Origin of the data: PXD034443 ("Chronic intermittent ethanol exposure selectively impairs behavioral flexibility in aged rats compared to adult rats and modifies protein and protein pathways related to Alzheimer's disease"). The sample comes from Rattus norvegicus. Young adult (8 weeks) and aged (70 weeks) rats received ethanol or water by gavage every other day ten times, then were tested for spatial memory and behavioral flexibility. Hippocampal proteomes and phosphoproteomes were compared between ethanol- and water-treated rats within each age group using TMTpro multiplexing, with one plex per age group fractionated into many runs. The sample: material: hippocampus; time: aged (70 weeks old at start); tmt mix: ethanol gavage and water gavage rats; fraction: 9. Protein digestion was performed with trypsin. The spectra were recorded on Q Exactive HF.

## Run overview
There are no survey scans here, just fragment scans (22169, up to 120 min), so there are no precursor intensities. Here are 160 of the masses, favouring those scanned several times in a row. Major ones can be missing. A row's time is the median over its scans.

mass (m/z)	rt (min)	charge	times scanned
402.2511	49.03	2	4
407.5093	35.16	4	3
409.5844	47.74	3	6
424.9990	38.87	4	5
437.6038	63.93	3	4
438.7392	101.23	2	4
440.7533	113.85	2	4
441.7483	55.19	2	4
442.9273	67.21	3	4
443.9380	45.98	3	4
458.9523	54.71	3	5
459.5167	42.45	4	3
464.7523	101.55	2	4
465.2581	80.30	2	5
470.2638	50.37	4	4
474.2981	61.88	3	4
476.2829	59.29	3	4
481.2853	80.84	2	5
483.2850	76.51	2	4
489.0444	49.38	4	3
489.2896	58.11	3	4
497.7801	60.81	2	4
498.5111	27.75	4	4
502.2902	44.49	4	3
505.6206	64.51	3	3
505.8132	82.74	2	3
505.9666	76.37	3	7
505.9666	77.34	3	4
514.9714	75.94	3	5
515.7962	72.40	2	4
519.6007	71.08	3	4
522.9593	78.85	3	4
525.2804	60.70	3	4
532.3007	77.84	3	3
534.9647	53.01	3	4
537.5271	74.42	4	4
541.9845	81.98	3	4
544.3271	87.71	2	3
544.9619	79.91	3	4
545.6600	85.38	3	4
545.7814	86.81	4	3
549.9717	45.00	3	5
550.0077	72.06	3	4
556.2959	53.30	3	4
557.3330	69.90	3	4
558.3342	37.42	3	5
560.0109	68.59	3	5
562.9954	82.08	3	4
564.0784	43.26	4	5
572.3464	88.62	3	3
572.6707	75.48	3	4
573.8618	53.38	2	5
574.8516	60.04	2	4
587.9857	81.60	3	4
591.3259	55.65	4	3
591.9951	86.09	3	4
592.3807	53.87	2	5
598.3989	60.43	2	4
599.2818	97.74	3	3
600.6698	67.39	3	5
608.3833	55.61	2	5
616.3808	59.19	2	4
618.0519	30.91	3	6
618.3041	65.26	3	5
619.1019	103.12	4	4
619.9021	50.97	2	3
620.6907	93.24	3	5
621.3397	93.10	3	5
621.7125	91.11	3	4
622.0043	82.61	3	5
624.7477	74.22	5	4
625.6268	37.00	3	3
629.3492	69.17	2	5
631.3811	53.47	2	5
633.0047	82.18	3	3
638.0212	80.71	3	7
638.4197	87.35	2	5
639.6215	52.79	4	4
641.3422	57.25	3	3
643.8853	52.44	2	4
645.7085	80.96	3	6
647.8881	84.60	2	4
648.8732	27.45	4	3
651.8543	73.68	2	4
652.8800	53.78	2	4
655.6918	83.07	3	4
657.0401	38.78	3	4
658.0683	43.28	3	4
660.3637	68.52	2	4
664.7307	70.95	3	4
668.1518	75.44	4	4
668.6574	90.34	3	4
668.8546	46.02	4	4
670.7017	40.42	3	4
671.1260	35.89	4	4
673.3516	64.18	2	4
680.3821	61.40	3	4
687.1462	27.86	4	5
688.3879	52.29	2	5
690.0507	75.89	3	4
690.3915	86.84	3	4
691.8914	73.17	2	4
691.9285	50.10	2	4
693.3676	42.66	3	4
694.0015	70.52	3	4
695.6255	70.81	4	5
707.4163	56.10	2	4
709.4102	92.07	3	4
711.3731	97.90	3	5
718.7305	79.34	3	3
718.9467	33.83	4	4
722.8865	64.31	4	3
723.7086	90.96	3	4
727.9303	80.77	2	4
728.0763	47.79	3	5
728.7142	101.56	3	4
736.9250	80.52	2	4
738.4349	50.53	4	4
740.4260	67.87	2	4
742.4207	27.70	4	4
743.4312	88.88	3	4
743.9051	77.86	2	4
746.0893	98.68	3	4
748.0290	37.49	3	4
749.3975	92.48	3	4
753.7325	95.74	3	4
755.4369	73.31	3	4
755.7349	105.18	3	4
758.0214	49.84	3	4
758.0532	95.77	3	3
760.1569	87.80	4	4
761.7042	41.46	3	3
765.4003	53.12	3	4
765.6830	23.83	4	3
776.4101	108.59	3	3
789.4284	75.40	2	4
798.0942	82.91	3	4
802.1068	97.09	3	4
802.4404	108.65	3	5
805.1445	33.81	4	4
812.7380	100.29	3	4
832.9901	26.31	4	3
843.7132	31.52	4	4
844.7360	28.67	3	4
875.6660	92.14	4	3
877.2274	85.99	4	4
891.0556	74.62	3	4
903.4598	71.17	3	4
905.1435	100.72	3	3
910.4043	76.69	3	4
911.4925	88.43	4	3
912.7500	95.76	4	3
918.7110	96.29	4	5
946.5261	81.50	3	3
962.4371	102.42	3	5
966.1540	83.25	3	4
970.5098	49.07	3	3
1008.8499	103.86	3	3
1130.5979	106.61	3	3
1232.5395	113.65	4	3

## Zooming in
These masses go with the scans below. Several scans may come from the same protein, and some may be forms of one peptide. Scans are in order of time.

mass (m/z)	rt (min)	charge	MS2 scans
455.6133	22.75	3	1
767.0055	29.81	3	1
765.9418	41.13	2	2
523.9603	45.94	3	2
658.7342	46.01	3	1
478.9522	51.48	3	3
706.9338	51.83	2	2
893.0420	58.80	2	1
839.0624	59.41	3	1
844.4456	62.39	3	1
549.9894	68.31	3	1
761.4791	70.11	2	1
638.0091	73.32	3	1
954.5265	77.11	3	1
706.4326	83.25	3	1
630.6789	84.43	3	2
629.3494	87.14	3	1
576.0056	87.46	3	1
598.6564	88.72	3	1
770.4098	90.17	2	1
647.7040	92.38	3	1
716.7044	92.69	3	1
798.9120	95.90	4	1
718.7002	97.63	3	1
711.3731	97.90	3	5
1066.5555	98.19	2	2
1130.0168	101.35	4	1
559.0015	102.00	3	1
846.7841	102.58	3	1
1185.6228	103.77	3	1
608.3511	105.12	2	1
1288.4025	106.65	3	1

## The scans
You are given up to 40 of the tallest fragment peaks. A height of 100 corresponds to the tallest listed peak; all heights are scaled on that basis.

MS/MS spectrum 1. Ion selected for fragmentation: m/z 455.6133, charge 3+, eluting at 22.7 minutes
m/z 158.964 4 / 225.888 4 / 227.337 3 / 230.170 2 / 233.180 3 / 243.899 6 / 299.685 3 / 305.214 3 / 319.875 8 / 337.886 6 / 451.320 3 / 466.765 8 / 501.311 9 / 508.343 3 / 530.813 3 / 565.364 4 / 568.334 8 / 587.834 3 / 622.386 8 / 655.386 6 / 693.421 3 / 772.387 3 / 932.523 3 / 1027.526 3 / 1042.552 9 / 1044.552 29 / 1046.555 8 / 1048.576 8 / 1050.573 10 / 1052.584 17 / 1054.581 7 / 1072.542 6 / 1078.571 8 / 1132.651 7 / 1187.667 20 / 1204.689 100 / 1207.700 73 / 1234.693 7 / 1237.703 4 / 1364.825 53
What each peak is: {"y1": 451.32, "y2": 508.34, "y3": 565.36, "y4": 622.39, "y5": 693.42, "b2-NH3": 501.31, "b3-NH3(2+)": 299.69, "b4-NH3": 655.39, "prec": 1364.83, "whole tag": 305.21}
Best match: [TMTpro]-RGPGAGGGK[TMTpro], probability 90%
Source protein: WAS/WASL-interacting protein family member 3 (Wipf3, Q9Z0G8)

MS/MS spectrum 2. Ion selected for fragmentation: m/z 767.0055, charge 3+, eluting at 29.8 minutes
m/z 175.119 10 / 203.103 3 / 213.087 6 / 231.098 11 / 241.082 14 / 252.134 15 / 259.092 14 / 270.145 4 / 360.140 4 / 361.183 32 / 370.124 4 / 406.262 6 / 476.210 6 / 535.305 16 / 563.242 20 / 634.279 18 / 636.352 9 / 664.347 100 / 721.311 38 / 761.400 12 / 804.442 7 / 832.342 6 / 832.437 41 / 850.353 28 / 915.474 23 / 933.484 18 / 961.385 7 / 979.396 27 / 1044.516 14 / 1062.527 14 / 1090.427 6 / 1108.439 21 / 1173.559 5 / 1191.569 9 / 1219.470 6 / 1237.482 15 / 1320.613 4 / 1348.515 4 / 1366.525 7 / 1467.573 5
What each peak is: {"y1": 175.12, "y3": 361.18, "y4": 476.21, "y5": 563.24, "y6": 634.28, "y7": 721.31, "y8": 850.35, "y9": 979.40, "y10": 1108.44, "y11": 1237.48, "y12": 1366.53, "y13": 1467.57, "b1": 406.26, "b2": 535.31, "b3": 664.35, "b4": 761.40, "b5": 832.44, "b6": 933.48, "b7": 1062.53, "b8": 1191.57, "b9": 1320.61, "y8-H2O": 832.34, "y9-H2O": 961.39, "y10-H2O": 1090.43, "y11-H2O": 1219.47, "y12-H2O": 1348.52, "b6-H2O": 915.47, "b7-H2O": 1044.52, "b8-H2O": 1173.56, "a3": 636.35, "a5": 804.44, "TE-CO internal": 203.10, "TE-H2O internal": 213.09, "TE internal": 231.10, "EE-H2O internal": 241.08, "PAT-H2O internal": 252.13, "EE internal": 259.09, "PAT internal": 270.15, "TEE internal": 360.14}
Best match: [TMTpro]-TEEPATEEEEESASDGER, probability 99%
Source protein: Striatin interacting protein 2 (Strip2, A0A8I6G7M4)

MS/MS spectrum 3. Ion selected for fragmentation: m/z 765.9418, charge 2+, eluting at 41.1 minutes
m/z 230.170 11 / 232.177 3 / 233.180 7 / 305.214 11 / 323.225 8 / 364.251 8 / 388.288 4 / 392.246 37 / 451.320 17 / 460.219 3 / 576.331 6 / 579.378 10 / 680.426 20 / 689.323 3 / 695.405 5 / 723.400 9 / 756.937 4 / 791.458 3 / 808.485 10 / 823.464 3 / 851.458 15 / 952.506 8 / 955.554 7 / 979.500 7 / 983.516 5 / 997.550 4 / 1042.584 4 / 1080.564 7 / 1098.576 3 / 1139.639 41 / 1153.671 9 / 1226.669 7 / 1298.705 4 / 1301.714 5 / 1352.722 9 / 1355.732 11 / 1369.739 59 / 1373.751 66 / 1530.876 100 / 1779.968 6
What each peak is: {"y1": 451.32, "y2": 579.38, "y3": 680.43, "y4": 808.49, "y5": 955.55, "y6": 1042.58, "y7": 1139.64, "b1": 392.25, "b3": 576.33, "b4": 723.40, "b5": 851.46, "b6": 952.51, "b7": 1080.56, "y4-NH3": 791.46, "a1": 364.25, "a4": 695.41, "a5": 823.46, "prec-H2O(2+)": 756.94, "prec": 1530.88, "PSFQ internal": 460.22, "PSFQTQ internal": 689.32, "whole tag": 305.21}
Best match: [TMTpro]-SPSFQTQK[TMTpro], probability 99%
Source protein: WAS/WASL-interacting protein family member 3 (Wipf3, Q9Z0G8)

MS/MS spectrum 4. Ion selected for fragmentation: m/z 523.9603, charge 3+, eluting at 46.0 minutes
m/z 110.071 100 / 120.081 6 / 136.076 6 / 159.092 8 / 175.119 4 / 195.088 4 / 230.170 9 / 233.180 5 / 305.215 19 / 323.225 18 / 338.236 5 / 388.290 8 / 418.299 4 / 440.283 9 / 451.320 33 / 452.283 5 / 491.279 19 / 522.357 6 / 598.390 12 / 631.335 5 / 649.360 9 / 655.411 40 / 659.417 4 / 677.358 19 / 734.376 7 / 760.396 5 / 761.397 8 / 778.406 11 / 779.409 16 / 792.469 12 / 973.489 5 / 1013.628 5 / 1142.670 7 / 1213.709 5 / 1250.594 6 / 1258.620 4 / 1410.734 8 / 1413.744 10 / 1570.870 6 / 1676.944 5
What each peak is: {"y1": 451.32, "y2": 598.39, "y3": 655.41, "y4": 792.47, "b2": 491.28, "b3": 677.36, "b4": 778.41, "b4-H2O": 760.40, "a3": 649.36, "HG internal": 195.09, "immonium H": 110.07, "immonium F": 120.08, "immonium W": 159.09, "whole tag": 305.22}
Best match: [TMTpro]-GEWTHGFK[TMTpro], probability 99%
Source protein: Junctophilin-2 (Jph2, Q2PS20)

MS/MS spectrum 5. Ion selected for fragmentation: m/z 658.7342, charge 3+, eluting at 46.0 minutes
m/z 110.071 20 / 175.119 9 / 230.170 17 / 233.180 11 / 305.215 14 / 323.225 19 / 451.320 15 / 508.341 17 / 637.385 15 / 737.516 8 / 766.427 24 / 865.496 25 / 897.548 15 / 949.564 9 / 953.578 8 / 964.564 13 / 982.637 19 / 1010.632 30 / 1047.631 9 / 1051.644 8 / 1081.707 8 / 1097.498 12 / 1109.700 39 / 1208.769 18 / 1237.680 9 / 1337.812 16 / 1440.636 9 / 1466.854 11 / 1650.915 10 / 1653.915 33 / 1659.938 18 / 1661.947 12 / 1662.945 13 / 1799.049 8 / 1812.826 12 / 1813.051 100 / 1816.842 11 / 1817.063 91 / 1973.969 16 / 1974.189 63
What each peak is: {"y1": 451.32, "y2": 508.34, "y3": 637.39, "y4": 766.43, "y5": 865.50, "y6": 964.56, "y8": 1237.68, "b1": 737.52, "b2": 897.55, "b3": 1010.63, "b4": 1109.70, "b5": 1208.77, "b6": 1337.81, "b7": 1466.85, "a3": 982.64, "a4": 1081.71, "prec": 1974.19, "whole tag": 305.22}
Best match: [TMTpro]-K[TMTpro]C[Carbamidomethyl]IVVEEGK[TMTpro], probability 99%
Source protein: Destrin (Dstn, Q7M0E3)

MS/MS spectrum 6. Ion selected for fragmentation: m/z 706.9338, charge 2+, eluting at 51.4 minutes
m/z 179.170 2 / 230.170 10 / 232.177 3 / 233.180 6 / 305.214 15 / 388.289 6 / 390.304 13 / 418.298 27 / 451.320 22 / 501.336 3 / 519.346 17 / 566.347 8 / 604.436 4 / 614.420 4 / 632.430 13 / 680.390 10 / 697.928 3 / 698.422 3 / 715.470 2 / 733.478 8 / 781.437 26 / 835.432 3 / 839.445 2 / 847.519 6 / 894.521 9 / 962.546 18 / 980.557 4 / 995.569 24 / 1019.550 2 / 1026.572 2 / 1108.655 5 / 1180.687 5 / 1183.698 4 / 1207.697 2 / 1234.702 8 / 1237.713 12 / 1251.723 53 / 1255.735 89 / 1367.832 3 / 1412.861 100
What each peak is: {"y1": 451.32, "y2": 566.35, "y3": 680.39, "y4": 781.44, "y5": 894.52, "y6": 995.57, "b1": 418.30, "b2": 519.35, "b3": 632.43, "b4": 733.48, "b5": 847.52, "b6": 962.55, "b2-H2O": 501.34, "b3-H2O": 614.42, "b4-H2O": 715.47, "a1": 390.30, "a3": 604.44, "prec-H2O(2+)": 697.93, "prec-NH3(2+)": 698.42, "prec": 1412.86, "whole tag": 305.21}
Best match: [TMTpro]-ITITNDK[TMTpro], probability 99%
Source protein: Heat shock cognate 71 kDa protein (Hspa8, P63018) (or a close relative)

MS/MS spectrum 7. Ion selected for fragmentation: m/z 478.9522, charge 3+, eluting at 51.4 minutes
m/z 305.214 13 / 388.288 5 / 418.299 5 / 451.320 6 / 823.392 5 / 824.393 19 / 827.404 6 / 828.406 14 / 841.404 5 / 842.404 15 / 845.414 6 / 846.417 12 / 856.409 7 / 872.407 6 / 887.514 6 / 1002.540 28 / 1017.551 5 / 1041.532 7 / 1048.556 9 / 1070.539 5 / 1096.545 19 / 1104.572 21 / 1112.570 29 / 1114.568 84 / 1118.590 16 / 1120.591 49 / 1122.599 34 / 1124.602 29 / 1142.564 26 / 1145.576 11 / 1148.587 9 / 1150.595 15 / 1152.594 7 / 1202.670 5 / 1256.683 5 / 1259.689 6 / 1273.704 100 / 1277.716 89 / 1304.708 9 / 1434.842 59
What each peak is: nothing assigned
Best match: unknown

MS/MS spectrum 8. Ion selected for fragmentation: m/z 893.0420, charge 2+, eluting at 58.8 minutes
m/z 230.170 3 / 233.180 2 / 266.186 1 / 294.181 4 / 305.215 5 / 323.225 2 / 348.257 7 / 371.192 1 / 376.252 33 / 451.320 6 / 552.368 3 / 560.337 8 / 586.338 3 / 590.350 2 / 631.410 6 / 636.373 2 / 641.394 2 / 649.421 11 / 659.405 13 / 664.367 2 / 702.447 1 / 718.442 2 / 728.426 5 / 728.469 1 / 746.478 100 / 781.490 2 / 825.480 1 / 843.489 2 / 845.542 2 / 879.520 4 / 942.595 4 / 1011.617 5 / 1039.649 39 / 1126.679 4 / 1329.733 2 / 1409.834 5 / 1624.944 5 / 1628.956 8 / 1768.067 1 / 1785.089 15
What each peak is: {"y1": 451.32, "y2": 552.37, "y3": 649.42, "y4": 746.48, "y5": 845.54, "y6": 942.60, "y7": 1039.65, "y8": 1126.68, "y11": 1409.83, "b1": 376.25, "b3": 560.34, "b4": 659.41, "b6": 843.49, "y3-H2O": 631.41, "y4-H2O": 728.47, "b4-H2O": 641.39, "b5-H2O": 728.43, "b6-H2O": 825.48, "a1": 348.26, "PPV internal": 294.18, "PSVS internal": 371.19, "whole tag": 305.22}
Best match: [TMTpro]-APSVSPPVPPTK[TMTpro], probability 99%
Source protein: WAS/WASL-interacting protein family member 3 (Wipf3, Q9Z0G8)

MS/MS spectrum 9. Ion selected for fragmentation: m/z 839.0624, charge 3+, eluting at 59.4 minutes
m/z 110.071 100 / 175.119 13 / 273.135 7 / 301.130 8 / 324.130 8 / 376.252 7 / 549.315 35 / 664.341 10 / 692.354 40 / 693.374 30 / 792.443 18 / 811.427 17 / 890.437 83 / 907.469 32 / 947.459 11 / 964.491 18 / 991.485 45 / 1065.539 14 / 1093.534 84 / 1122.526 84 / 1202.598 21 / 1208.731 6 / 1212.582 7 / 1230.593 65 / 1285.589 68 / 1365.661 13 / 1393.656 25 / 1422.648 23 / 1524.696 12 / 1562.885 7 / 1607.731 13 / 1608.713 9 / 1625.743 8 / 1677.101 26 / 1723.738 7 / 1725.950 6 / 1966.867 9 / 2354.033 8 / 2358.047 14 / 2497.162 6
What each peak is: {"y1": 175.12, "y4": 549.32, "y5": 664.34, "y7": 890.44, "y8": 991.49, "y9": 1122.53, "y10": 1285.59, "y11": 1422.65, "y13": 1608.71, "y14": 1723.74, "b1": 376.25, "b4": 693.37, "b5": 792.44, "b6": 907.47, "b7": 964.49, "b8": 1093.53, "b9": 1230.59, "b10": 1393.66, "b11": 1524.70, "b12": 1625.74, "b15": 1966.87, "b9-H2O": 1212.58, "b12-H2O": 1607.73, "a8": 1065.54, "a9": 1202.60, "a10": 1365.66, "HY-CO internal": 273.14, "HY internal": 301.13, "GEH internal": 324.13, "immonium H": 110.07}
Best match: [TMTpro]-ASTEVDGEHYMTPEDFVQR, probability 99%
Source protein: Electrogenic aspartate/glutamate antiporter SLC25A12, mitochondrial (Slc25a12, F1LX07)

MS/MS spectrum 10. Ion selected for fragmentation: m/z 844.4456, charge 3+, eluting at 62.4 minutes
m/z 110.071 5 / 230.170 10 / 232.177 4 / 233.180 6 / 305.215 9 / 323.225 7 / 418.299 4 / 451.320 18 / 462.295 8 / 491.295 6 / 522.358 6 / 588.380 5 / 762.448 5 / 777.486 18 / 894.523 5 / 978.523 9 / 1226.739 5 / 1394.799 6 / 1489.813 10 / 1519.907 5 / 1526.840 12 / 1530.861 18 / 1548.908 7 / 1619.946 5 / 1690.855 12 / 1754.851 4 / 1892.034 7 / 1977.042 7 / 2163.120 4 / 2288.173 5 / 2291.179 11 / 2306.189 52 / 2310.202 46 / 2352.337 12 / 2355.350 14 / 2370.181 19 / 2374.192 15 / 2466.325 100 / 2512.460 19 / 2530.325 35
What each peak is: {"y1": 451.32, "y4": 777.49, "b1": 491.30, "b4": 762.45, "b6": 978.52, "b12": 1754.85, "y10-CH4SO": 1489.81, "y15-CH4SO": 1977.04, "b12-CH4SO": 1690.86, "whole tag": 305.22}
Best match: [TMTpro]-WGTLTDC[Carbamidomethyl]VVM[Oxidation]RDPQTK[TMTpro], probability 90%
Source protein: Heterogeneous nuclear ribonucleoprotein A3 (Hnrnpa3, Q6URK4)

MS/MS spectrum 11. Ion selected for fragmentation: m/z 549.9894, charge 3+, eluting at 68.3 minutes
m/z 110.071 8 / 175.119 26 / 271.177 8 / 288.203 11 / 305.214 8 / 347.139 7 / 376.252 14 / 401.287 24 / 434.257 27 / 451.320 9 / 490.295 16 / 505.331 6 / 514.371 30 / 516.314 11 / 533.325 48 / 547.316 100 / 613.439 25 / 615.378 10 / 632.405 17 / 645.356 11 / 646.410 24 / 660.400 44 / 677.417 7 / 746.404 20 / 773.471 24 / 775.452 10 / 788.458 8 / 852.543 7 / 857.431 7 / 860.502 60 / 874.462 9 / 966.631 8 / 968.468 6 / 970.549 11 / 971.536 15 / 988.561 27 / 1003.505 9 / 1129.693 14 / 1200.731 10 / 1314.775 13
What each peak is: {"y1": 175.12, "y2": 288.20, "y3": 401.29, "y4": 514.37, "y5": 613.44, "y6": 773.47, "y7": 860.50, "y8": 988.56, "b1": 376.25, "b2": 490.30, "b3": 547.32, "b4": 660.40, "b5": 788.46, "y2-NH3": 271.18, "y8-H2O": 970.55, "y8-NH3": 971.54, "a4": 632.41, "SC[Carbamidomethyl]V internal": 347.14, "whole tag": 305.21}
Best match: [TMTpro]-ANGLQSC[Carbamidomethyl]VIIIR, probability 99%
Source protein: Zinc finger RNA-binding protein (Zfr, Q562A2)

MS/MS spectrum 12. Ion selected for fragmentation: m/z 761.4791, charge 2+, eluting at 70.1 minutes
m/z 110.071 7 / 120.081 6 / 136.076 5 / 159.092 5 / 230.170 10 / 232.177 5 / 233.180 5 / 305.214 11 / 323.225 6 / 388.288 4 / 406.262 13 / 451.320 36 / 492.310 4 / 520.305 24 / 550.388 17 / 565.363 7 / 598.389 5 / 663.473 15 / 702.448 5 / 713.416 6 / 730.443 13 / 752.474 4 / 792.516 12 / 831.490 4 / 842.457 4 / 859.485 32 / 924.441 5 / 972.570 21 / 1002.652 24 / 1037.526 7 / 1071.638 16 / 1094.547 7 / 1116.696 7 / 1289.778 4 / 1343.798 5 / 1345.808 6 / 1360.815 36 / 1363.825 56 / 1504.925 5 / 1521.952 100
What each peak is: {"y1": 451.32, "y2": 550.39, "y3": 663.47, "y4": 792.52, "y6": 1002.65, "y7": 1116.70, "b1": 406.26, "b2": 520.31, "b4": 730.44, "b5": 859.49, "b6": 972.57, "b7": 1071.64, "b4-NH3": 713.42, "b5-NH3": 842.46, "a2": 492.31, "a4": 702.45, "a5": 831.49, "prec-H2O(2+)": 752.47, "prec": 1521.95, "whole tag": 305.21}
Best match: [TMTpro]-TNPLEIVK[TMTpro], probability 99%
Source protein: Electrogenic aspartate/glutamate antiporter SLC25A12, mitochondrial (Slc25a12, F1LX07) (or a close relative)

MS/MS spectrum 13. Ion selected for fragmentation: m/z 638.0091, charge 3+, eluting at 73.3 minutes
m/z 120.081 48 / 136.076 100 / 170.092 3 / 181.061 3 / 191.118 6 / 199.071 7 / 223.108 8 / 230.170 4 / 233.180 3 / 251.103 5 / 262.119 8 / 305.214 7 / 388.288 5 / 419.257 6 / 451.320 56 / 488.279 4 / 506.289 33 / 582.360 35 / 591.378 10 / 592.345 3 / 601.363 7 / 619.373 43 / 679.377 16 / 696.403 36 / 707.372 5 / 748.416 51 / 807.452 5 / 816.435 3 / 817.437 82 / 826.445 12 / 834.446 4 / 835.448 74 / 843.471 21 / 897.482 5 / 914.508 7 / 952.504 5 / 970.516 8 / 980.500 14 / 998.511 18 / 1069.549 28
What each peak is: {"y1": 451.32, "y2": 582.36, "y3": 696.40, "y4": 843.47, "y5": 914.51, "b1": 419.26, "b2": 506.29, "b3": 619.37, "b4": 748.42, "b5": 835.45, "b6": 998.51, "b7": 1069.55, "y3-NH3": 679.38, "y4-NH3": 826.45, "y5-NH3": 897.48, "b2-H2O": 488.28, "b3-H2O": 601.36, "b5-H2O": 817.44, "b6-H2O": 980.50, "a3": 591.38, "a5": 807.45, "a6": 970.52, "SY-CO internal": 223.11, "SY internal": 251.10, "FN internal": 262.12, "immonium F": 120.08, "immonium Y": 136.08, "whole tag": 305.21}
Best match: [TMTpro]-NSLESYAFNMK[TMTpro], probability 99%
Source protein: Heat shock cognate 71 kDa protein (Hspa8, P63018)

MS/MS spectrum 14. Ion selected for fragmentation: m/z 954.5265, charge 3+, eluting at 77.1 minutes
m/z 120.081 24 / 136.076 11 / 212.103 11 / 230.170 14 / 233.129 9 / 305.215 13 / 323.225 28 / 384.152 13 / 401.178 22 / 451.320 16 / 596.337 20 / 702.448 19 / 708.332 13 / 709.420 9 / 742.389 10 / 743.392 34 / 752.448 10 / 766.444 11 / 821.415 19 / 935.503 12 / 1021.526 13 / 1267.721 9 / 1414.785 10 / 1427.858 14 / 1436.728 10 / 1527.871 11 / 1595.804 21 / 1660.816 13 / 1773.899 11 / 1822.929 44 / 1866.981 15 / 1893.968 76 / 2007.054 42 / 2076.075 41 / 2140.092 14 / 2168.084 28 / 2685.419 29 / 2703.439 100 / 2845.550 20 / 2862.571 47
What each peak is: {"y1": 451.32, "y4": 752.45, "b3": 708.33, "b4": 821.42, "b6": 1021.53, "whole tag": 305.22}
Best match: [TMTpro]-C[Carbamidomethyl]NEIISWLDK[TMTpro]NQTAEK[TMTpro], probability 90%
Source protein: Heat shock cognate 71 kDa protein (Hspa8, P63018)

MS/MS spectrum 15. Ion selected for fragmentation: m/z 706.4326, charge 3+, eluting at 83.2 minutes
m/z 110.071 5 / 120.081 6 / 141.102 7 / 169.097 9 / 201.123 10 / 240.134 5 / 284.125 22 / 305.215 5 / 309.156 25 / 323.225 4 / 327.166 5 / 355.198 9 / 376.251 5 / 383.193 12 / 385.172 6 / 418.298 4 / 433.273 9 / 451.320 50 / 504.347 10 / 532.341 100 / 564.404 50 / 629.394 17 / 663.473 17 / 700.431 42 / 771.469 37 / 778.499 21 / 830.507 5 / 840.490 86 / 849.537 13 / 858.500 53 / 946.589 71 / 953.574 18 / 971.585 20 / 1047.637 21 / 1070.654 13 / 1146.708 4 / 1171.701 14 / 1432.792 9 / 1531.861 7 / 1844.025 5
What each peak is: {"y1": 451.32, "y2": 564.40, "y3": 663.47, "y4": 778.50, "y5": 849.54, "y6": 946.59, "y7": 1047.64, "y8": 1146.71, "b1": 376.25, "b2": 433.27, "b3": 532.34, "b4": 629.39, "b5": 700.43, "b6": 771.47, "b7": 858.50, "b8": 971.59, "b9": 1070.65, "b10": 1171.70, "b7-H2O": 840.49, "b8-H2O": 953.57, "a3": 504.35, "a7": 830.51, "PA-CO internal": 141.10, "PA internal": 169.10, "SL internal": 201.12, "PAA internal": 240.13, "PAD internal": 284.13, "PAAS internal": 327.17, "PADV internal": 383.19, "TPAD internal": 385.17, "whole tag": 305.22}
Best match: [TMTpro]-AGVPAASLVTPADVIK[TMTpro], probability 99%
Source protein: Electrogenic aspartate/glutamate antiporter SLC25A12, mitochondrial (Slc25a12, F1LX07)

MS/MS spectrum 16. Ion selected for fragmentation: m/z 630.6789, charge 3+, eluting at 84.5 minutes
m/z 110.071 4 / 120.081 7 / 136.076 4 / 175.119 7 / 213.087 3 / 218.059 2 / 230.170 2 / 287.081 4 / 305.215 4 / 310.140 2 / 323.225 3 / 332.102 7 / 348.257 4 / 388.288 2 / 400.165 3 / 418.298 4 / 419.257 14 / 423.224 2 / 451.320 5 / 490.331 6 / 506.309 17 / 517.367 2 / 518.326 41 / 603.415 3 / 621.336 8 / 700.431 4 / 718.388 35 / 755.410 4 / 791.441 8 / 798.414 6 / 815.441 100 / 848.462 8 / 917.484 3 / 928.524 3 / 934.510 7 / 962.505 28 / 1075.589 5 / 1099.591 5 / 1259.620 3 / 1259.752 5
What each peak is: {"y1": 175.12, "y4": 506.31, "y5": 621.34, "y6": 718.39, "y7": 815.44, "y8": 928.52, "y10": 1099.59, "y11": 1259.62, "b1": 419.26, "b2": 518.33, "b4": 791.44, "b5": 848.46, "b6": 962.51, "b7": 1075.59, "y7-NH3": 798.41, "a2": 490.33, "a3": 603.42, "a6": 934.51, "PD internal": 213.09, "C[Carbamidomethyl]G internal": 218.06, "PPD internal": 310.14, "C[Carbamidomethyl]GN internal": 332.10, "IPPD internal": 423.22, "immonium F": 120.08, "whole tag": 305.22}
Best match: [TMTpro]-NVLC[Carbamidomethyl]GNIPPDLFAR, probability 99%
Source protein: Transcription elongation factor A protein 1 (Tcea1, Q4KLL0)

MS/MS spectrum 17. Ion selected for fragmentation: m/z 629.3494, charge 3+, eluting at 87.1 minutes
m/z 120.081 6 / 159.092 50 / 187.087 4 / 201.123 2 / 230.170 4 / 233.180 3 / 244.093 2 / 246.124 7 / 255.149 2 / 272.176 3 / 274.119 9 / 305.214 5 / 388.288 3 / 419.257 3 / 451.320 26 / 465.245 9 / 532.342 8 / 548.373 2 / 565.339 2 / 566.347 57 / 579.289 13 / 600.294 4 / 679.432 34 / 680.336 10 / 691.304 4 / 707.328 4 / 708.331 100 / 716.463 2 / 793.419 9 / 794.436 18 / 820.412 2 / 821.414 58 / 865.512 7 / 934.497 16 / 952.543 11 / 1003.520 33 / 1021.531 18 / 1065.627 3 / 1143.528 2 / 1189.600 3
Against scan 14, the neutral mass is about 975.53 Da lighter. Shared peaks include scan 14's b3, b4, b6 and y1.
What each peak is: {"y1": 451.32, "y2": 566.35, "y3": 679.43, "y4": 865.51, "y5": 952.54, "y6": 1065.63, "b1": 465.25, "b2": 579.29, "b3": 708.33, "b4": 821.41, "b5": 934.50, "b6": 1021.53, "b3-NH3": 691.30, "b6-H2O": 1003.52, "b7-H2O": 1189.60, "a3": 680.34, "a4": 793.42, "IS internal": 201.12, "NE internal": 244.09, "SW-CO internal": 246.12, "SW internal": 274.12, "immonium W": 159.09, "whole tag": 305.21}
Best match: [TMTpro]-C[Carbamidomethyl]NEIISWLDK[TMTpro], probability 99%
Source protein: Heat shock cognate 71 kDa protein (Hspa8, P63018)

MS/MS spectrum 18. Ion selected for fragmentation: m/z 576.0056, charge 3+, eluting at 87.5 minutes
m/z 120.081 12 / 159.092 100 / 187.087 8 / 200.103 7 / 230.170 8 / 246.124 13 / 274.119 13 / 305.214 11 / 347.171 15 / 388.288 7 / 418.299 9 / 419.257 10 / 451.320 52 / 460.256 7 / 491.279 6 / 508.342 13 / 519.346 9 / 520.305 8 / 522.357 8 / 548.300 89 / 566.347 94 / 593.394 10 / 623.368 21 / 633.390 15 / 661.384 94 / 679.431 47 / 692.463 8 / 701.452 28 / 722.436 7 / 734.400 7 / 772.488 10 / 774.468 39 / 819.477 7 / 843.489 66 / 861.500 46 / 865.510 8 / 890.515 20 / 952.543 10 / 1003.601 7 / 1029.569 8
Relative to scan 17, this peptide measures about 160.03 Da lighter. The peaks in common include scan 17's y1, y2, y3, y4 and y5. Moved by the same mass: scan 17's b2 to 419.26 (b1 here), b3 to 548.30 (b2 here), b4 to 661.38 (b3 here), b5 to 774.47 (b4 here), b6 to 861.50 (b5 here).
What each peak is: {"y1": 451.32, "y2": 566.35, "y3": 679.43, "y4": 865.51, "y5": 952.54, "b1": 419.26, "b2": 548.30, "b3": 661.38, "b4": 774.47, "b5": 861.50, "b5-H2O": 843.49, "b6-H2O": 1029.57, "a2": 520.31, "a3": 633.39, "SW-CO internal": 246.12, "SW internal": 274.12, "immonium W": 159.09, "whole tag": 305.21}
Best match: [TMTpro]-NEIISWLDK[TMTpro], probability 99%
Source protein: Heat shock cognate 71 kDa protein (Hspa8, P63018)

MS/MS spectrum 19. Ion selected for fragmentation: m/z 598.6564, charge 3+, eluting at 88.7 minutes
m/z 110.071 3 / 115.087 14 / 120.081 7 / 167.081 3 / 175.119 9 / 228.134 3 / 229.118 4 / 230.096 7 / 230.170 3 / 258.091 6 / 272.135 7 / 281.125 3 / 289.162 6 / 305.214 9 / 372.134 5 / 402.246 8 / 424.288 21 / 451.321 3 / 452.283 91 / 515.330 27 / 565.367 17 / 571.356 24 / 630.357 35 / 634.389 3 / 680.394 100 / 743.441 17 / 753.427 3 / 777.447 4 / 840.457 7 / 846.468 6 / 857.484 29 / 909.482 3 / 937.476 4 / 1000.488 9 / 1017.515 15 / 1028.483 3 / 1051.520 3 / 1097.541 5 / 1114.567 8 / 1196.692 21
What each peak is: {"y1": 175.12, "y2": 289.16, "y3": 402.25, "y4": 515.33, "y5": 630.36, "y6": 743.44, "y7": 857.48, "y8": 1017.52, "y9": 1114.57, "b1": 452.28, "b2": 565.37, "b3": 680.39, "b4": 777.45, "b5": 937.48, "b6": 1051.52, "y2-NH3": 272.14, "y7-NH3": 840.46, "y8-NH3": 1000.49, "y9-NH3": 1097.54, "a1": 424.29, "a5": 909.48, "NL internal": 228.13, "LD internal": 229.12, "PC[Carbamidomethyl]-CO internal": 230.10, "PC[Carbamidomethyl] internal": 258.09, "PC[Carbamidomethyl]N internal": 372.13, "immonium F": 120.08, "whole tag": 305.21}
Best match: [TMTpro]-FLDPC[Carbamidomethyl]NLDLINR, probability 99%
Source protein: Choline transporter-like protein 1 (Slc44a1, Q8VII6)

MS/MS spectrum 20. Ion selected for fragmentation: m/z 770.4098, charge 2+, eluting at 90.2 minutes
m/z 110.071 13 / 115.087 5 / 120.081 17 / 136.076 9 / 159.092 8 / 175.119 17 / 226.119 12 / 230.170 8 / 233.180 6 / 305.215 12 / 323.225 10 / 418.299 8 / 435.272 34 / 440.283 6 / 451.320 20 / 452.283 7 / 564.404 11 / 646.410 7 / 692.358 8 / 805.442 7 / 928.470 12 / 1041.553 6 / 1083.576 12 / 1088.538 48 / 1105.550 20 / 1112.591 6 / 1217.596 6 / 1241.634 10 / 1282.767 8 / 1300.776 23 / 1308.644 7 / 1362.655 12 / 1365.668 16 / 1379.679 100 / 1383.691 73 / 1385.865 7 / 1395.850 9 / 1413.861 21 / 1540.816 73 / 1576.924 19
What each peak is: {"y1": 175.12, "y3": 435.27, "y9": 1088.54, "b1": 452.28, "b3": 692.36, "b4": 805.44, "b7": 1105.55, "immonium F": 120.08, "whole tag": 305.22}
Best match: [TMTpro]-FEE[Dehydrated]LNADLFR, probability 45%; or [TMTpro]-FE[Dehydrated]ELNADLFR, probability 45%
The doubt is over which residue is modified.
Source protein: Heat shock cognate 71 kDa protein (Hspa8, P63018) (or a close relative)

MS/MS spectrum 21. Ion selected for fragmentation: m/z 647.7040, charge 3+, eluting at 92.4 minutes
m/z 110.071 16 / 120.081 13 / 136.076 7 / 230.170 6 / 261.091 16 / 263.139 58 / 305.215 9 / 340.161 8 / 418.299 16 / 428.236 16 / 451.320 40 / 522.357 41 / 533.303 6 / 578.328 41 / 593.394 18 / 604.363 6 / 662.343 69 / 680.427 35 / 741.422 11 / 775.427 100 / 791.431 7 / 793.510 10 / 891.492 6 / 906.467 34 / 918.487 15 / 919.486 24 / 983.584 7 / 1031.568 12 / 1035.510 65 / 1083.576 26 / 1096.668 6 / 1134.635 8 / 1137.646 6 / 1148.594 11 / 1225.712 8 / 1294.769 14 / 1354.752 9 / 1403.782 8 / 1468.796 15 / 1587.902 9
What each peak is: {"y1": 451.32, "y2": 522.36, "y3": 593.39, "y4": 680.43, "y5": 793.51, "b2": 533.30, "b3": 662.34, "b4": 775.43, "b5": 906.47, "b6": 1035.51, "b7": 1148.59, "ME internal": 261.09, "whole tag": 305.22}
Best match: [TMTpro]-NNEIMELLSAAK[TMTpro], probability 99%
Source protein: Ankyrin repeat- and BTB/POZ domain-containing protein 3 (Abtb3, D4AC89)

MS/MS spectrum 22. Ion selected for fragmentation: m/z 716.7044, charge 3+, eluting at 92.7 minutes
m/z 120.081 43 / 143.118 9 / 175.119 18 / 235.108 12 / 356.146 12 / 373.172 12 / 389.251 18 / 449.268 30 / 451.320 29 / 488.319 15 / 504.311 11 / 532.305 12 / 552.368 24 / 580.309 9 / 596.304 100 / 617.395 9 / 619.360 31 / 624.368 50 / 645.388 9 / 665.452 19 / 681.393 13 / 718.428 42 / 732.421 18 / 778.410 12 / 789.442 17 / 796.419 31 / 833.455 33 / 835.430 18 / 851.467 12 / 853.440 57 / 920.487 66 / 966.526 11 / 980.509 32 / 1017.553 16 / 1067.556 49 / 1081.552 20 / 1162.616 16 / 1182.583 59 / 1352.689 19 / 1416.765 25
What each peak is: {"y1": 175.12, "y3": 389.25, "y4": 488.32, "y5": 619.36, "y6": 718.43, "y7": 833.46, "y8": 920.49, "y9": 1067.56, "y10": 1182.58, "y12": 1352.69, "b2": 449.27, "b3": 596.30, "b5": 796.42, "b6": 853.44, "b7": 966.53, "b8": 1081.55, "b3-CH4SO": 532.31, "b4-CH4SO": 645.39, "b5-CH4SO": 732.42, "b5-H2O": 778.41, "b6-CH4SO": 789.44, "b6-H2O": 835.43, "b8-CH4SO": 1017.55, "FS internal": 235.11, "SGLD internal": 373.17, "immonium F": 120.08}
Best match: [TMTpro]-SGM[Oxidation]ISGLDFSDVMVTIR, probability 99%
Source protein: Electrogenic aspartate/glutamate antiporter SLC25A12, mitochondrial (Slc25a12, F1LX07)

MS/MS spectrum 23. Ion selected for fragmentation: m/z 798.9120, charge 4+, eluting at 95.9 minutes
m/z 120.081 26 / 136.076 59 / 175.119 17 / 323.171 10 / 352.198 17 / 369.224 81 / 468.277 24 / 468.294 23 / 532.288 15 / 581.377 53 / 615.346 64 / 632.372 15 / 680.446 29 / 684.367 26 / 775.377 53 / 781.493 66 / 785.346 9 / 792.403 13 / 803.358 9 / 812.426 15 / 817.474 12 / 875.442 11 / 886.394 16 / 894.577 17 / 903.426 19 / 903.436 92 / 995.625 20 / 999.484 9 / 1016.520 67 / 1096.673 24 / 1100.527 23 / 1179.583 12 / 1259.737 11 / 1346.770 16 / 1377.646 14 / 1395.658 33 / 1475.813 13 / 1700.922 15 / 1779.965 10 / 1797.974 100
What each peak is: {"y1": 175.12, "y3": 369.22, "y4": 468.29, "y5": 581.38, "y6": 680.45, "y7": 781.49, "y8": 894.58, "y9": 995.63, "y10": 1096.67, "y11": 1259.74, "y12": 1346.77, "y13": 1475.81, "y15": 1700.92, "y16": 1797.97, "b1": 468.28, "b2": 615.35, "b3": 775.38, "b4": 903.44, "b5": 1016.52, "b6": 1179.58, "b8": 1395.66, "y3-NH3": 352.20, "y16-H2O": 1779.97, "b8-H2O": 1377.65, "a4": 875.44, "PPQ internal": 323.17, "immonium F": 120.08, "immonium Y": 136.08}
Best match: [TMTpro]-YFC[Carbamidomethyl]QLYTDPPQESYTTITVLVPPR, probability 99%
Source protein: Cell adhesion molecule 1 (Cadm1, Q6AYP5)

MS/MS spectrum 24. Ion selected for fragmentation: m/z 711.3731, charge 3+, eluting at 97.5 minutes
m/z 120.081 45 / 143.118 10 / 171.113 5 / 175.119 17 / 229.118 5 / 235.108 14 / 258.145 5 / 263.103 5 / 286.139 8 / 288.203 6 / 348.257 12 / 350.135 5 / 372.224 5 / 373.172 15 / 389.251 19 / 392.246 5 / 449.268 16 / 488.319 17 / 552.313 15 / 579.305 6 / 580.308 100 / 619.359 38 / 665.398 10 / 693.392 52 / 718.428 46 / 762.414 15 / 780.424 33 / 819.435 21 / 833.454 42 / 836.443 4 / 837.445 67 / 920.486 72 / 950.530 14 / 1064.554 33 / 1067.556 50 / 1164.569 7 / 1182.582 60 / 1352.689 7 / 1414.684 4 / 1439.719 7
Against scan 22, the neutral mass is about 15.99 Da lighter. The peaks in common include scan 22's y4, y5, y6, y7, y8, y9, y10 and y12. Moved by the same mass: scan 22's b3 to 580.31, b5 to 780.42, b6 to 837.45, b7 to 950.53.
What each peak is: {"y1": 175.12, "y2": 288.20, "y3": 389.25, "y4": 488.32, "y5": 619.36, "y6": 718.43, "y7": 833.45, "y8": 920.49, "y9": 1067.56, "y10": 1182.58, "y12": 1352.69, "y13": 1439.72, "b1": 392.25, "b2": 449.27, "b3": 580.31, "b4": 693.39, "b5": 780.42, "b6": 837.45, "b7": 950.53, "b11": 1414.68, "y3-NH3": 372.22, "y10-H2O": 1164.57, "b5-H2O": 762.41, "b6-H2O": 819.44, "a3": 552.31, "a4": 665.40, "GL-CO internal": 143.12, "GL internal": 171.11, "LD internal": 229.12, "FS internal": 235.11, "ISG internal": 258.15, "DF internal": 263.10, "GLD internal": 286.14, "DFS internal": 350.14, "SGLD internal": 373.17, "immonium F": 120.08}
Best match: [TMTpro]-SGMISGLDFSDVMVTIR, probability 99%
Source protein: Electrogenic aspartate/glutamate antiporter SLC25A12, mitochondrial (Slc25a12, F1LX07)

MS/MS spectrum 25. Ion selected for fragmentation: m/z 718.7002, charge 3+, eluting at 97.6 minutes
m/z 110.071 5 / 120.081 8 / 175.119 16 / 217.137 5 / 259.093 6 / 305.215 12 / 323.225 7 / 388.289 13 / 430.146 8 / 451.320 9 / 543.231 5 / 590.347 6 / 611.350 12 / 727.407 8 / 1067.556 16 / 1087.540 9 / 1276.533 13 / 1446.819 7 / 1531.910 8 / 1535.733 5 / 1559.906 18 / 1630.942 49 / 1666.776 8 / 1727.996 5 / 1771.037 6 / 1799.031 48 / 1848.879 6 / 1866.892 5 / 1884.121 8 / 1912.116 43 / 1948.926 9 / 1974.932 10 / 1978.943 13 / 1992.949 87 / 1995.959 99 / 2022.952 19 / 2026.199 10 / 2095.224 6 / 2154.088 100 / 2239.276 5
What each peak is: {"y1": 175.12, "y9": 1067.56, "b8": 1087.54, "b12": 1535.73, "b13": 1666.78, "b15": 1866.89, "b15-H2O": 1848.88, "prec": 2154.09, "immonium F": 120.08, "whole tag": 305.22}
Best match: [TMTpro]-SGMISGLDFSDVMVTIR, carrying a sodium ion in place of a proton (+21.982 Da) at an undetermined site, probability 40%
Source protein: Electrogenic aspartate/glutamate antiporter SLC25A12, mitochondrial (Slc25a12, F1LX07), if the peptide is right

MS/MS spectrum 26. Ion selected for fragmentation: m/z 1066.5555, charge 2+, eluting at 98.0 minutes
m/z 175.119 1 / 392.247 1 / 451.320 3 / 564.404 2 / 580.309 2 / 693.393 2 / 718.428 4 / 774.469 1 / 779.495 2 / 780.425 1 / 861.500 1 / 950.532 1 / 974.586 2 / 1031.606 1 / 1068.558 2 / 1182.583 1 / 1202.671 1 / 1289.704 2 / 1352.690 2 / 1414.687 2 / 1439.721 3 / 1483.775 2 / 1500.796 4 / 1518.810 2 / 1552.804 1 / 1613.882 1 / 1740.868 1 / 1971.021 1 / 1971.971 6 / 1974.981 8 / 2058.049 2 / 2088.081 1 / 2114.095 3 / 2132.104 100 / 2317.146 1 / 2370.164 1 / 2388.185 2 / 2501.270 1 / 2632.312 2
Same neutral mass as scan 24, at another charge and at about the same time. Shared peaks include scan 24's b5, b7, b11, y1, y6, y10, y12 and y13.
What each peak is: {"y1": 175.12, "y6": 718.43, "y10": 1182.58, "y12": 1352.69, "y13": 1439.72, "y14": 1552.80, "y16": 1740.87, "b1": 392.25, "b3": 580.31, "b4": 693.39, "b5": 780.43, "b7": 950.53, "b11": 1414.69, "prec": 2132.10}
Best match: [TMTpro]-SGMISGLDFSDVMVTIR, probability 90%
Source protein: Electrogenic aspartate/glutamate antiporter SLC25A12, mitochondrial (Slc25a12, F1LX07)

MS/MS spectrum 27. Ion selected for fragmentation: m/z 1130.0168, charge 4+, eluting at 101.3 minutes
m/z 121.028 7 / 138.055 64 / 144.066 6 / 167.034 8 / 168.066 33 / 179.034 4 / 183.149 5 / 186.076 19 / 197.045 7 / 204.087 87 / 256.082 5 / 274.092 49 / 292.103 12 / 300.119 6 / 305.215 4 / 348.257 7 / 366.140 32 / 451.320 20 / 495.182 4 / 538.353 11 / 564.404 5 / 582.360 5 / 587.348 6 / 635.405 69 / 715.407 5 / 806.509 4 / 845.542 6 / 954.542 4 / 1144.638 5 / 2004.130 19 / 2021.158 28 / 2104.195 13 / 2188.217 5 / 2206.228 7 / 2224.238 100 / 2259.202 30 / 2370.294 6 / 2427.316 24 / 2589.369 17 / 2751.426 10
What each peak is: {"y1": 451.32, "y2": 564.40, "y6": 954.54, "b4": 806.51, "HexNAc fragment oxonium": 138.06, "HexNAc fragment oxonium": 144.07, "HexNAc-2H2O oxonium": 168.07, "HexNAc-H2O oxonium": 186.08, "HexNAc oxonium": 204.09, "NeuAc-H2O oxonium": 274.09, "NeuAc oxonium": 292.10, "HexHexNAc oxonium": 366.14, "Y0": 2021.16, "Y1": 2224.24, "Y2": 2427.32, "Y3": 2589.37, "Y4": 2751.43, "whole tag": 305.22}
Best match: [TMTpro]-FQLLNFSSSELK[TMTpro] with an N-glycan of about 2496 Da, composition not settled, probability 90%
Source protein: Cell adhesion molecule 1 (Cadm1, Q6AYP5)

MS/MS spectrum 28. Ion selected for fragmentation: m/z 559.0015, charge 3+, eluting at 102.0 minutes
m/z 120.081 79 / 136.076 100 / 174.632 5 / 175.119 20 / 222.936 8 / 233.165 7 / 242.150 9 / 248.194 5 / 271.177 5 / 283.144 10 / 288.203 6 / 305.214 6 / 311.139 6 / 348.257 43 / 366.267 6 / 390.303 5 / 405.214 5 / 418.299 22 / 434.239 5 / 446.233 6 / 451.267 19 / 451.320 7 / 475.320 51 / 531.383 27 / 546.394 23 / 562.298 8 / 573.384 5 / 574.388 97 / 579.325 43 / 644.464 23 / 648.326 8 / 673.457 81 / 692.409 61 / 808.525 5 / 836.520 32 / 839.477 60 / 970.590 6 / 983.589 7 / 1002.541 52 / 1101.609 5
What each peak is: {"y1": 175.12, "y2": 288.20, "y3": 451.27, "y4": 579.33, "y5": 692.41, "y6": 839.48, "y7": 1002.54, "y8": 1101.61, "b1": 418.30, "b2": 475.32, "b3": 574.39, "b4": 673.46, "b5": 836.52, "b6": 983.59, "y2-NH3": 271.18, "y3-NH3": 434.24, "y4-NH3": 562.30, "a1": 390.30, "a3": 546.39, "a5": 808.53, "LQ internal": 242.15, "YF-CO internal": 283.14, "YF internal": 311.14, "LQY internal": 405.21, "immonium F": 120.08, "immonium Y": 136.08, "whole tag": 305.21}
Best match: [TMTpro]-LGVVYFLQYIR, probability 99%
Source protein: Protein sel-1 homolog 1 (Sel1l, Q80Z70)

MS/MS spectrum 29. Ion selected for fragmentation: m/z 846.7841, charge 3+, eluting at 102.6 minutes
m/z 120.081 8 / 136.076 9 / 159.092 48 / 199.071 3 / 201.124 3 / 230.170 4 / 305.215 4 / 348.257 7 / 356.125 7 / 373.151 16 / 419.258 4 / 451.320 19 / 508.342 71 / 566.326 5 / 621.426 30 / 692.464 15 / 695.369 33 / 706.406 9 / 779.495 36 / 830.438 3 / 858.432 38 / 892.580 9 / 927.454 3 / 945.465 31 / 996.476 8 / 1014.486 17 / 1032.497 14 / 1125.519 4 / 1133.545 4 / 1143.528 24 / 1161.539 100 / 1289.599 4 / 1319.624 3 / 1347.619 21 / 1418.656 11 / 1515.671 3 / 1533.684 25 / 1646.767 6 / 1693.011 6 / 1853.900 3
What each peak is: {"y1": 451.32, "y2": 508.34, "y3": 621.43, "y4": 692.46, "y5": 779.50, "y6": 892.58, "b1": 419.26, "b2": 566.33, "b3": 695.37, "b4": 858.43, "b5": 945.47, "b6": 1032.50, "b7": 1161.54, "b8": 1347.62, "b9": 1418.66, "b10": 1533.68, "b11": 1646.77, "b5-H2O": 927.45, "b6-H2O": 1014.49, "b7-H2O": 1143.53, "b10-H2O": 1515.67, "a4": 830.44, "a7": 1133.55, "a8": 1319.62, "IS internal": 201.12, "WAD internal": 373.15, "immonium F": 120.08, "immonium Y": 136.08, "immonium W": 159.09, "whole tag": 305.22}
Best match: [TMTpro]-NFEYSSEWADLISALGK[TMTpro], probability 99%
Source protein: DOP1 leucine zipper like protein A (Dop1a, D4A0Y2)

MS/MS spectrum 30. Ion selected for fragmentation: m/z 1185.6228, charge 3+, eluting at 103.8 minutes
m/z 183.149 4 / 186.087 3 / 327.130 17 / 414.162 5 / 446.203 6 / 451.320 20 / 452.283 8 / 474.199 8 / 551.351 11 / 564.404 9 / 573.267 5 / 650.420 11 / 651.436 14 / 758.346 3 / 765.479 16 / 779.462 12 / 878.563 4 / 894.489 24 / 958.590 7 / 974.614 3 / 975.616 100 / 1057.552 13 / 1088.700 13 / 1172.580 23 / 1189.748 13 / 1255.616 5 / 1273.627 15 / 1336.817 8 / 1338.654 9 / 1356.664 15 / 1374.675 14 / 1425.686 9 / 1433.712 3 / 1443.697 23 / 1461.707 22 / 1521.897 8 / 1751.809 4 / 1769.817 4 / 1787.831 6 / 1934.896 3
What each peak is: {"y1": 451.32, "y2": 564.40, "y3": 651.44, "y4": 765.48, "y5": 878.56, "y6": 975.62, "y7": 1088.70, "y8": 1189.75, "y9": 1336.82, "y11": 1521.90, "b1": 452.28, "b2": 551.35, "b3": 650.42, "b4": 779.46, "b5": 894.49, "b6": 1057.55, "b7": 1172.58, "b8": 1273.63, "b9": 1374.68, "b10": 1461.71, "b13": 1787.83, "b14": 1934.90, "y6-NH3": 958.59, "b8-H2O": 1255.62, "b9-H2O": 1356.66, "b10-H2O": 1443.70, "b13-H2O": 1769.82, "a10": 1433.71, "GQ internal": 186.09, "PND internal": 327.13, "SPND internal": 414.16, "PNDF internal": 474.20, "PNDFV internal": 573.27}
Best match: [TMTpro]-FVVEDYDTTSPNDFVGQFTLPLNSLK[TMTpro], probability 99%
Source protein: Phosphoinositide phospholipase C (Plcd3, A0ABK0LMR7)

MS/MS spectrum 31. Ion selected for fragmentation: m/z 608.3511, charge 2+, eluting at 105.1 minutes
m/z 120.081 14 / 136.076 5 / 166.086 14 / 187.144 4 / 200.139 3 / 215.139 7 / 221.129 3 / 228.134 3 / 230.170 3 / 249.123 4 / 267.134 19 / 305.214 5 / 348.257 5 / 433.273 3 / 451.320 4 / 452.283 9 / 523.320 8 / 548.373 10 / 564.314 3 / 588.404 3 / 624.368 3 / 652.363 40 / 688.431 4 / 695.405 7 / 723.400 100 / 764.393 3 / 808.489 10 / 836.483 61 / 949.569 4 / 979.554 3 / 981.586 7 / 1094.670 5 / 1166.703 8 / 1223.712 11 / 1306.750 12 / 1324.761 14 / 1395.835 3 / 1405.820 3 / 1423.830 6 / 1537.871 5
What each peak is: {"y1": 166.09, "y2": 267.13, "b1": 452.28, "b2": 523.32, "b3": 652.36, "b4": 723.40, "b5": 836.48, "b6": 949.57, "y2-H2O": 249.12, "a3": 624.37, "a4": 695.41, "a5": 808.49, "IT-CO internal": 187.14, "IT internal": 215.14, "immonium F": 120.08, "whole tag": 305.21}
Best match: [TMTpro]-FAEALITF, probability 99%
Source protein: Choline transporter-like protein 1 (Slc44a1, Q8VII6)

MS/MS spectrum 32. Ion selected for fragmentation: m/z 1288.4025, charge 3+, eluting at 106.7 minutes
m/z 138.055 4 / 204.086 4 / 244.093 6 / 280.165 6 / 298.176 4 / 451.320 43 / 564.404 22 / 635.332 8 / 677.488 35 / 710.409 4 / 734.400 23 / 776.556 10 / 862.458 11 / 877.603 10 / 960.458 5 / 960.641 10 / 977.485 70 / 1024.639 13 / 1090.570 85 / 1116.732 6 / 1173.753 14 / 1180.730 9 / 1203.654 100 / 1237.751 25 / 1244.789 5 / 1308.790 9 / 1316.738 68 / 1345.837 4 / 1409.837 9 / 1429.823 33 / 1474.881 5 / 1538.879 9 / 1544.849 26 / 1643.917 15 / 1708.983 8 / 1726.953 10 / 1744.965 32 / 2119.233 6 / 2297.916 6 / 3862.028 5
What each peak is: {"y1": 451.32, "y2": 564.40, "y3": 677.49, "y4": 776.56, "y5": 877.60, "y6": 1024.64, "y8": 1180.73, "y9": 1237.75, "y10": 1308.79, "y11": 1409.84, "y12": 1538.88, "y14": 1708.98, "y18": 2119.23, "b3": 635.33, "b4": 734.40, "b5": 862.46, "b6": 977.49, "b7": 1090.57, "b8": 1203.65, "b9": 1316.74, "b10": 1429.82, "b11": 1544.85, "b12": 1643.92, "b13": 1744.97, "y6-CH4SO": 960.64, "y8-CH4SO": 1116.73, "y9-CH4SO": 1173.75, "y10-CH4SO": 1244.79, "y11-CH4SO": 1345.84, "y12-CH4SO": 1474.88, "b6-NH3": 960.46, "b13-H2O": 1726.95, "EN internal": 244.09, "VTP-H2O internal": 280.17, "VTP internal": 298.18}
Best match: [TMTpro]-SENVQDLLLLDVTPLSLGIETAGGVM[Oxidation]TVLIK[TMTpro], probability 99%
Source protein: Heat shock cognate 71 kDa protein (Hspa8, P63018)

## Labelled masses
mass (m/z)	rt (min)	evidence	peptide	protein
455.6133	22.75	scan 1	[TMTpro]-RGPGAGGGK[TMTpro]	Wipf3
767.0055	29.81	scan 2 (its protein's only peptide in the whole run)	[TMTpro]-TEEPATEEEEESASDGER	Strip2 (rests on one peptide)
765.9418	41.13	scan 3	[TMTpro]-SPSFQTQK[TMTpro]	Wipf3
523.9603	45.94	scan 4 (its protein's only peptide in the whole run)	[TMTpro]-GEWTHGFK[TMTpro]	Jph2 (rests on one peptide)
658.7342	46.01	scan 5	[TMTpro]-K[TMTpro]C[Carbamidomethyl]IVVEEGK[TMTpro]	Dstn
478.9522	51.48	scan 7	no label	-
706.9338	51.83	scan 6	[TMTpro]-ITITNDK[TMTpro]	Hspa8 (or a close relative)
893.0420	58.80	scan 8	[TMTpro]-APSVSPPVPPTK[TMTpro]	Wipf3
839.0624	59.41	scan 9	[TMTpro]-ASTEVDGEHYMTPEDFVQR	Slc25a12
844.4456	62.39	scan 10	[TMTpro]-WGTLTDC[Carbamidomethyl]VVM[Oxidation]RDPQTK[TMTpro]	Hnrnpa3
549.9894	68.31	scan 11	[TMTpro]-ANGLQSC[Carbamidomethyl]VIIIR	Zfr
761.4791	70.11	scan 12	[TMTpro]-TNPLEIVK[TMTpro]	Slc25a12 (or a close relative)
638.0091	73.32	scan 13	[TMTpro]-NSLESYAFNMK[TMTpro]	Hspa8
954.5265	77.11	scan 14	[TMTpro]-C[Carbamidomethyl]NEIISWLDK[TMTpro]NQTAEK[TMTpro]	Hspa8
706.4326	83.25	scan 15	[TMTpro]-AGVPAASLVTPADVIK[TMTpro]	Slc25a12
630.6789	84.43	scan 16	[TMTpro]-NVLC[Carbamidomethyl]GNIPPDLFAR	Tcea1
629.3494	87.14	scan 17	[TMTpro]-C[Carbamidomethyl]NEIISWLDK[TMTpro]	Hspa8
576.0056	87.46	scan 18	[TMTpro]-NEIISWLDK[TMTpro]	Hspa8
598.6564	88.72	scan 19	[TMTpro]-FLDPC[Carbamidomethyl]NLDLINR	Slc44a1
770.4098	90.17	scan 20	[TMTpro]-FEE[Dehydrated]LNADLFR (site uncertain)	Hspa8 (or a close relative)
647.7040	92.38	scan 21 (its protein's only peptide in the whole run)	[TMTpro]-NNEIMELLSAAK[TMTpro]	Abtb3 (rests on one peptide)
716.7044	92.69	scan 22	[TMTpro]-SGM[Oxidation]ISGLDFSDVMVTIR	Slc25a12
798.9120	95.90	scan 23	[TMTpro]-YFC[Carbamidomethyl]QLYTDPPQESYTTITVLVPPR	Cadm1
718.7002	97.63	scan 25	[TMTpro]-SGMISGLDFSDVMVTIR with a sodium ion in place of a proton (+21.982 Da); the site is not settled (only a guess)	Slc25a12, if the peptide is right
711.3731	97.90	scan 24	[TMTpro]-SGMISGLDFSDVMVTIR	Slc25a12
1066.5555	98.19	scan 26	[TMTpro]-SGMISGLDFSDVMVTIR	Slc25a12
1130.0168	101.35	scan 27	[TMTpro]-FQLLNFSSSELK[TMTpro] carrying about 2496 Da of N-glycan of unsettled composition	Cadm1
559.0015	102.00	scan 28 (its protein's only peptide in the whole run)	[TMTpro]-LGVVYFLQYIR	Sel1l (rests on one peptide)
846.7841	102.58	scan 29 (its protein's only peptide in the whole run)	[TMTpro]-NFEYSSEWADLISALGK[TMTpro]	Dop1a (rests on one peptide)
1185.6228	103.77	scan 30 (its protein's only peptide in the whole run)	[TMTpro]-FVVEDYDTTSPNDFVGQFTLPLNSLK[TMTpro]	Plcd3 (rests on one peptide)
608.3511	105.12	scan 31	[TMTpro]-FAEALITF	Slc44a1
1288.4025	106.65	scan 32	[TMTpro]-SENVQDLLLLDVTPLSLGIETAGGVM[Oxidation]TVLIK[TMTpro]	Hspa8

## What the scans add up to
- Scans 1, 3 and 8: 3 peptides of WAS/WASL-interacting protein family member 3 (Wipf3, Q9Z0G8). These scans cover residues 204-215, 348-355 and 375-383 of its 485 residues.
- Scans 6, 13, 14, 17, 18, 20 and 32: 7 peptides of Heat shock cognate 71 kDa protein (Hspa8, P63018). These scans cover residues 302-311, 385-415, 501-507, 540-550 and 574-589 of its 646 residues. 2 of the peptides could also come from a close relative.
- Scans 9, 12, 15, 22, 24 and 26: 4 peptides of Electrogenic aspartate/glutamate antiporter SLC25A12, mitochondrial (Slc25a12, F1LX07). These scans cover residues 24-42, 174-190, 443-450 and 527-542 of its 676 residues. 1 of the peptides could also come from a close relative. Scan 25 may belong here too.
- Scans 19 and 31: 2 peptides of Choline transporter-like protein 1 (Slc44a1, Q8VII6). These scans cover residues 93-104 and 186-193 of its 656 residues.
- Scans 23 and 27: 2 peptides of Cell adhesion molecule 1 (Cadm1, Q6AYP5). These scans cover residues 100-111 and 125-148 of its 476 residues.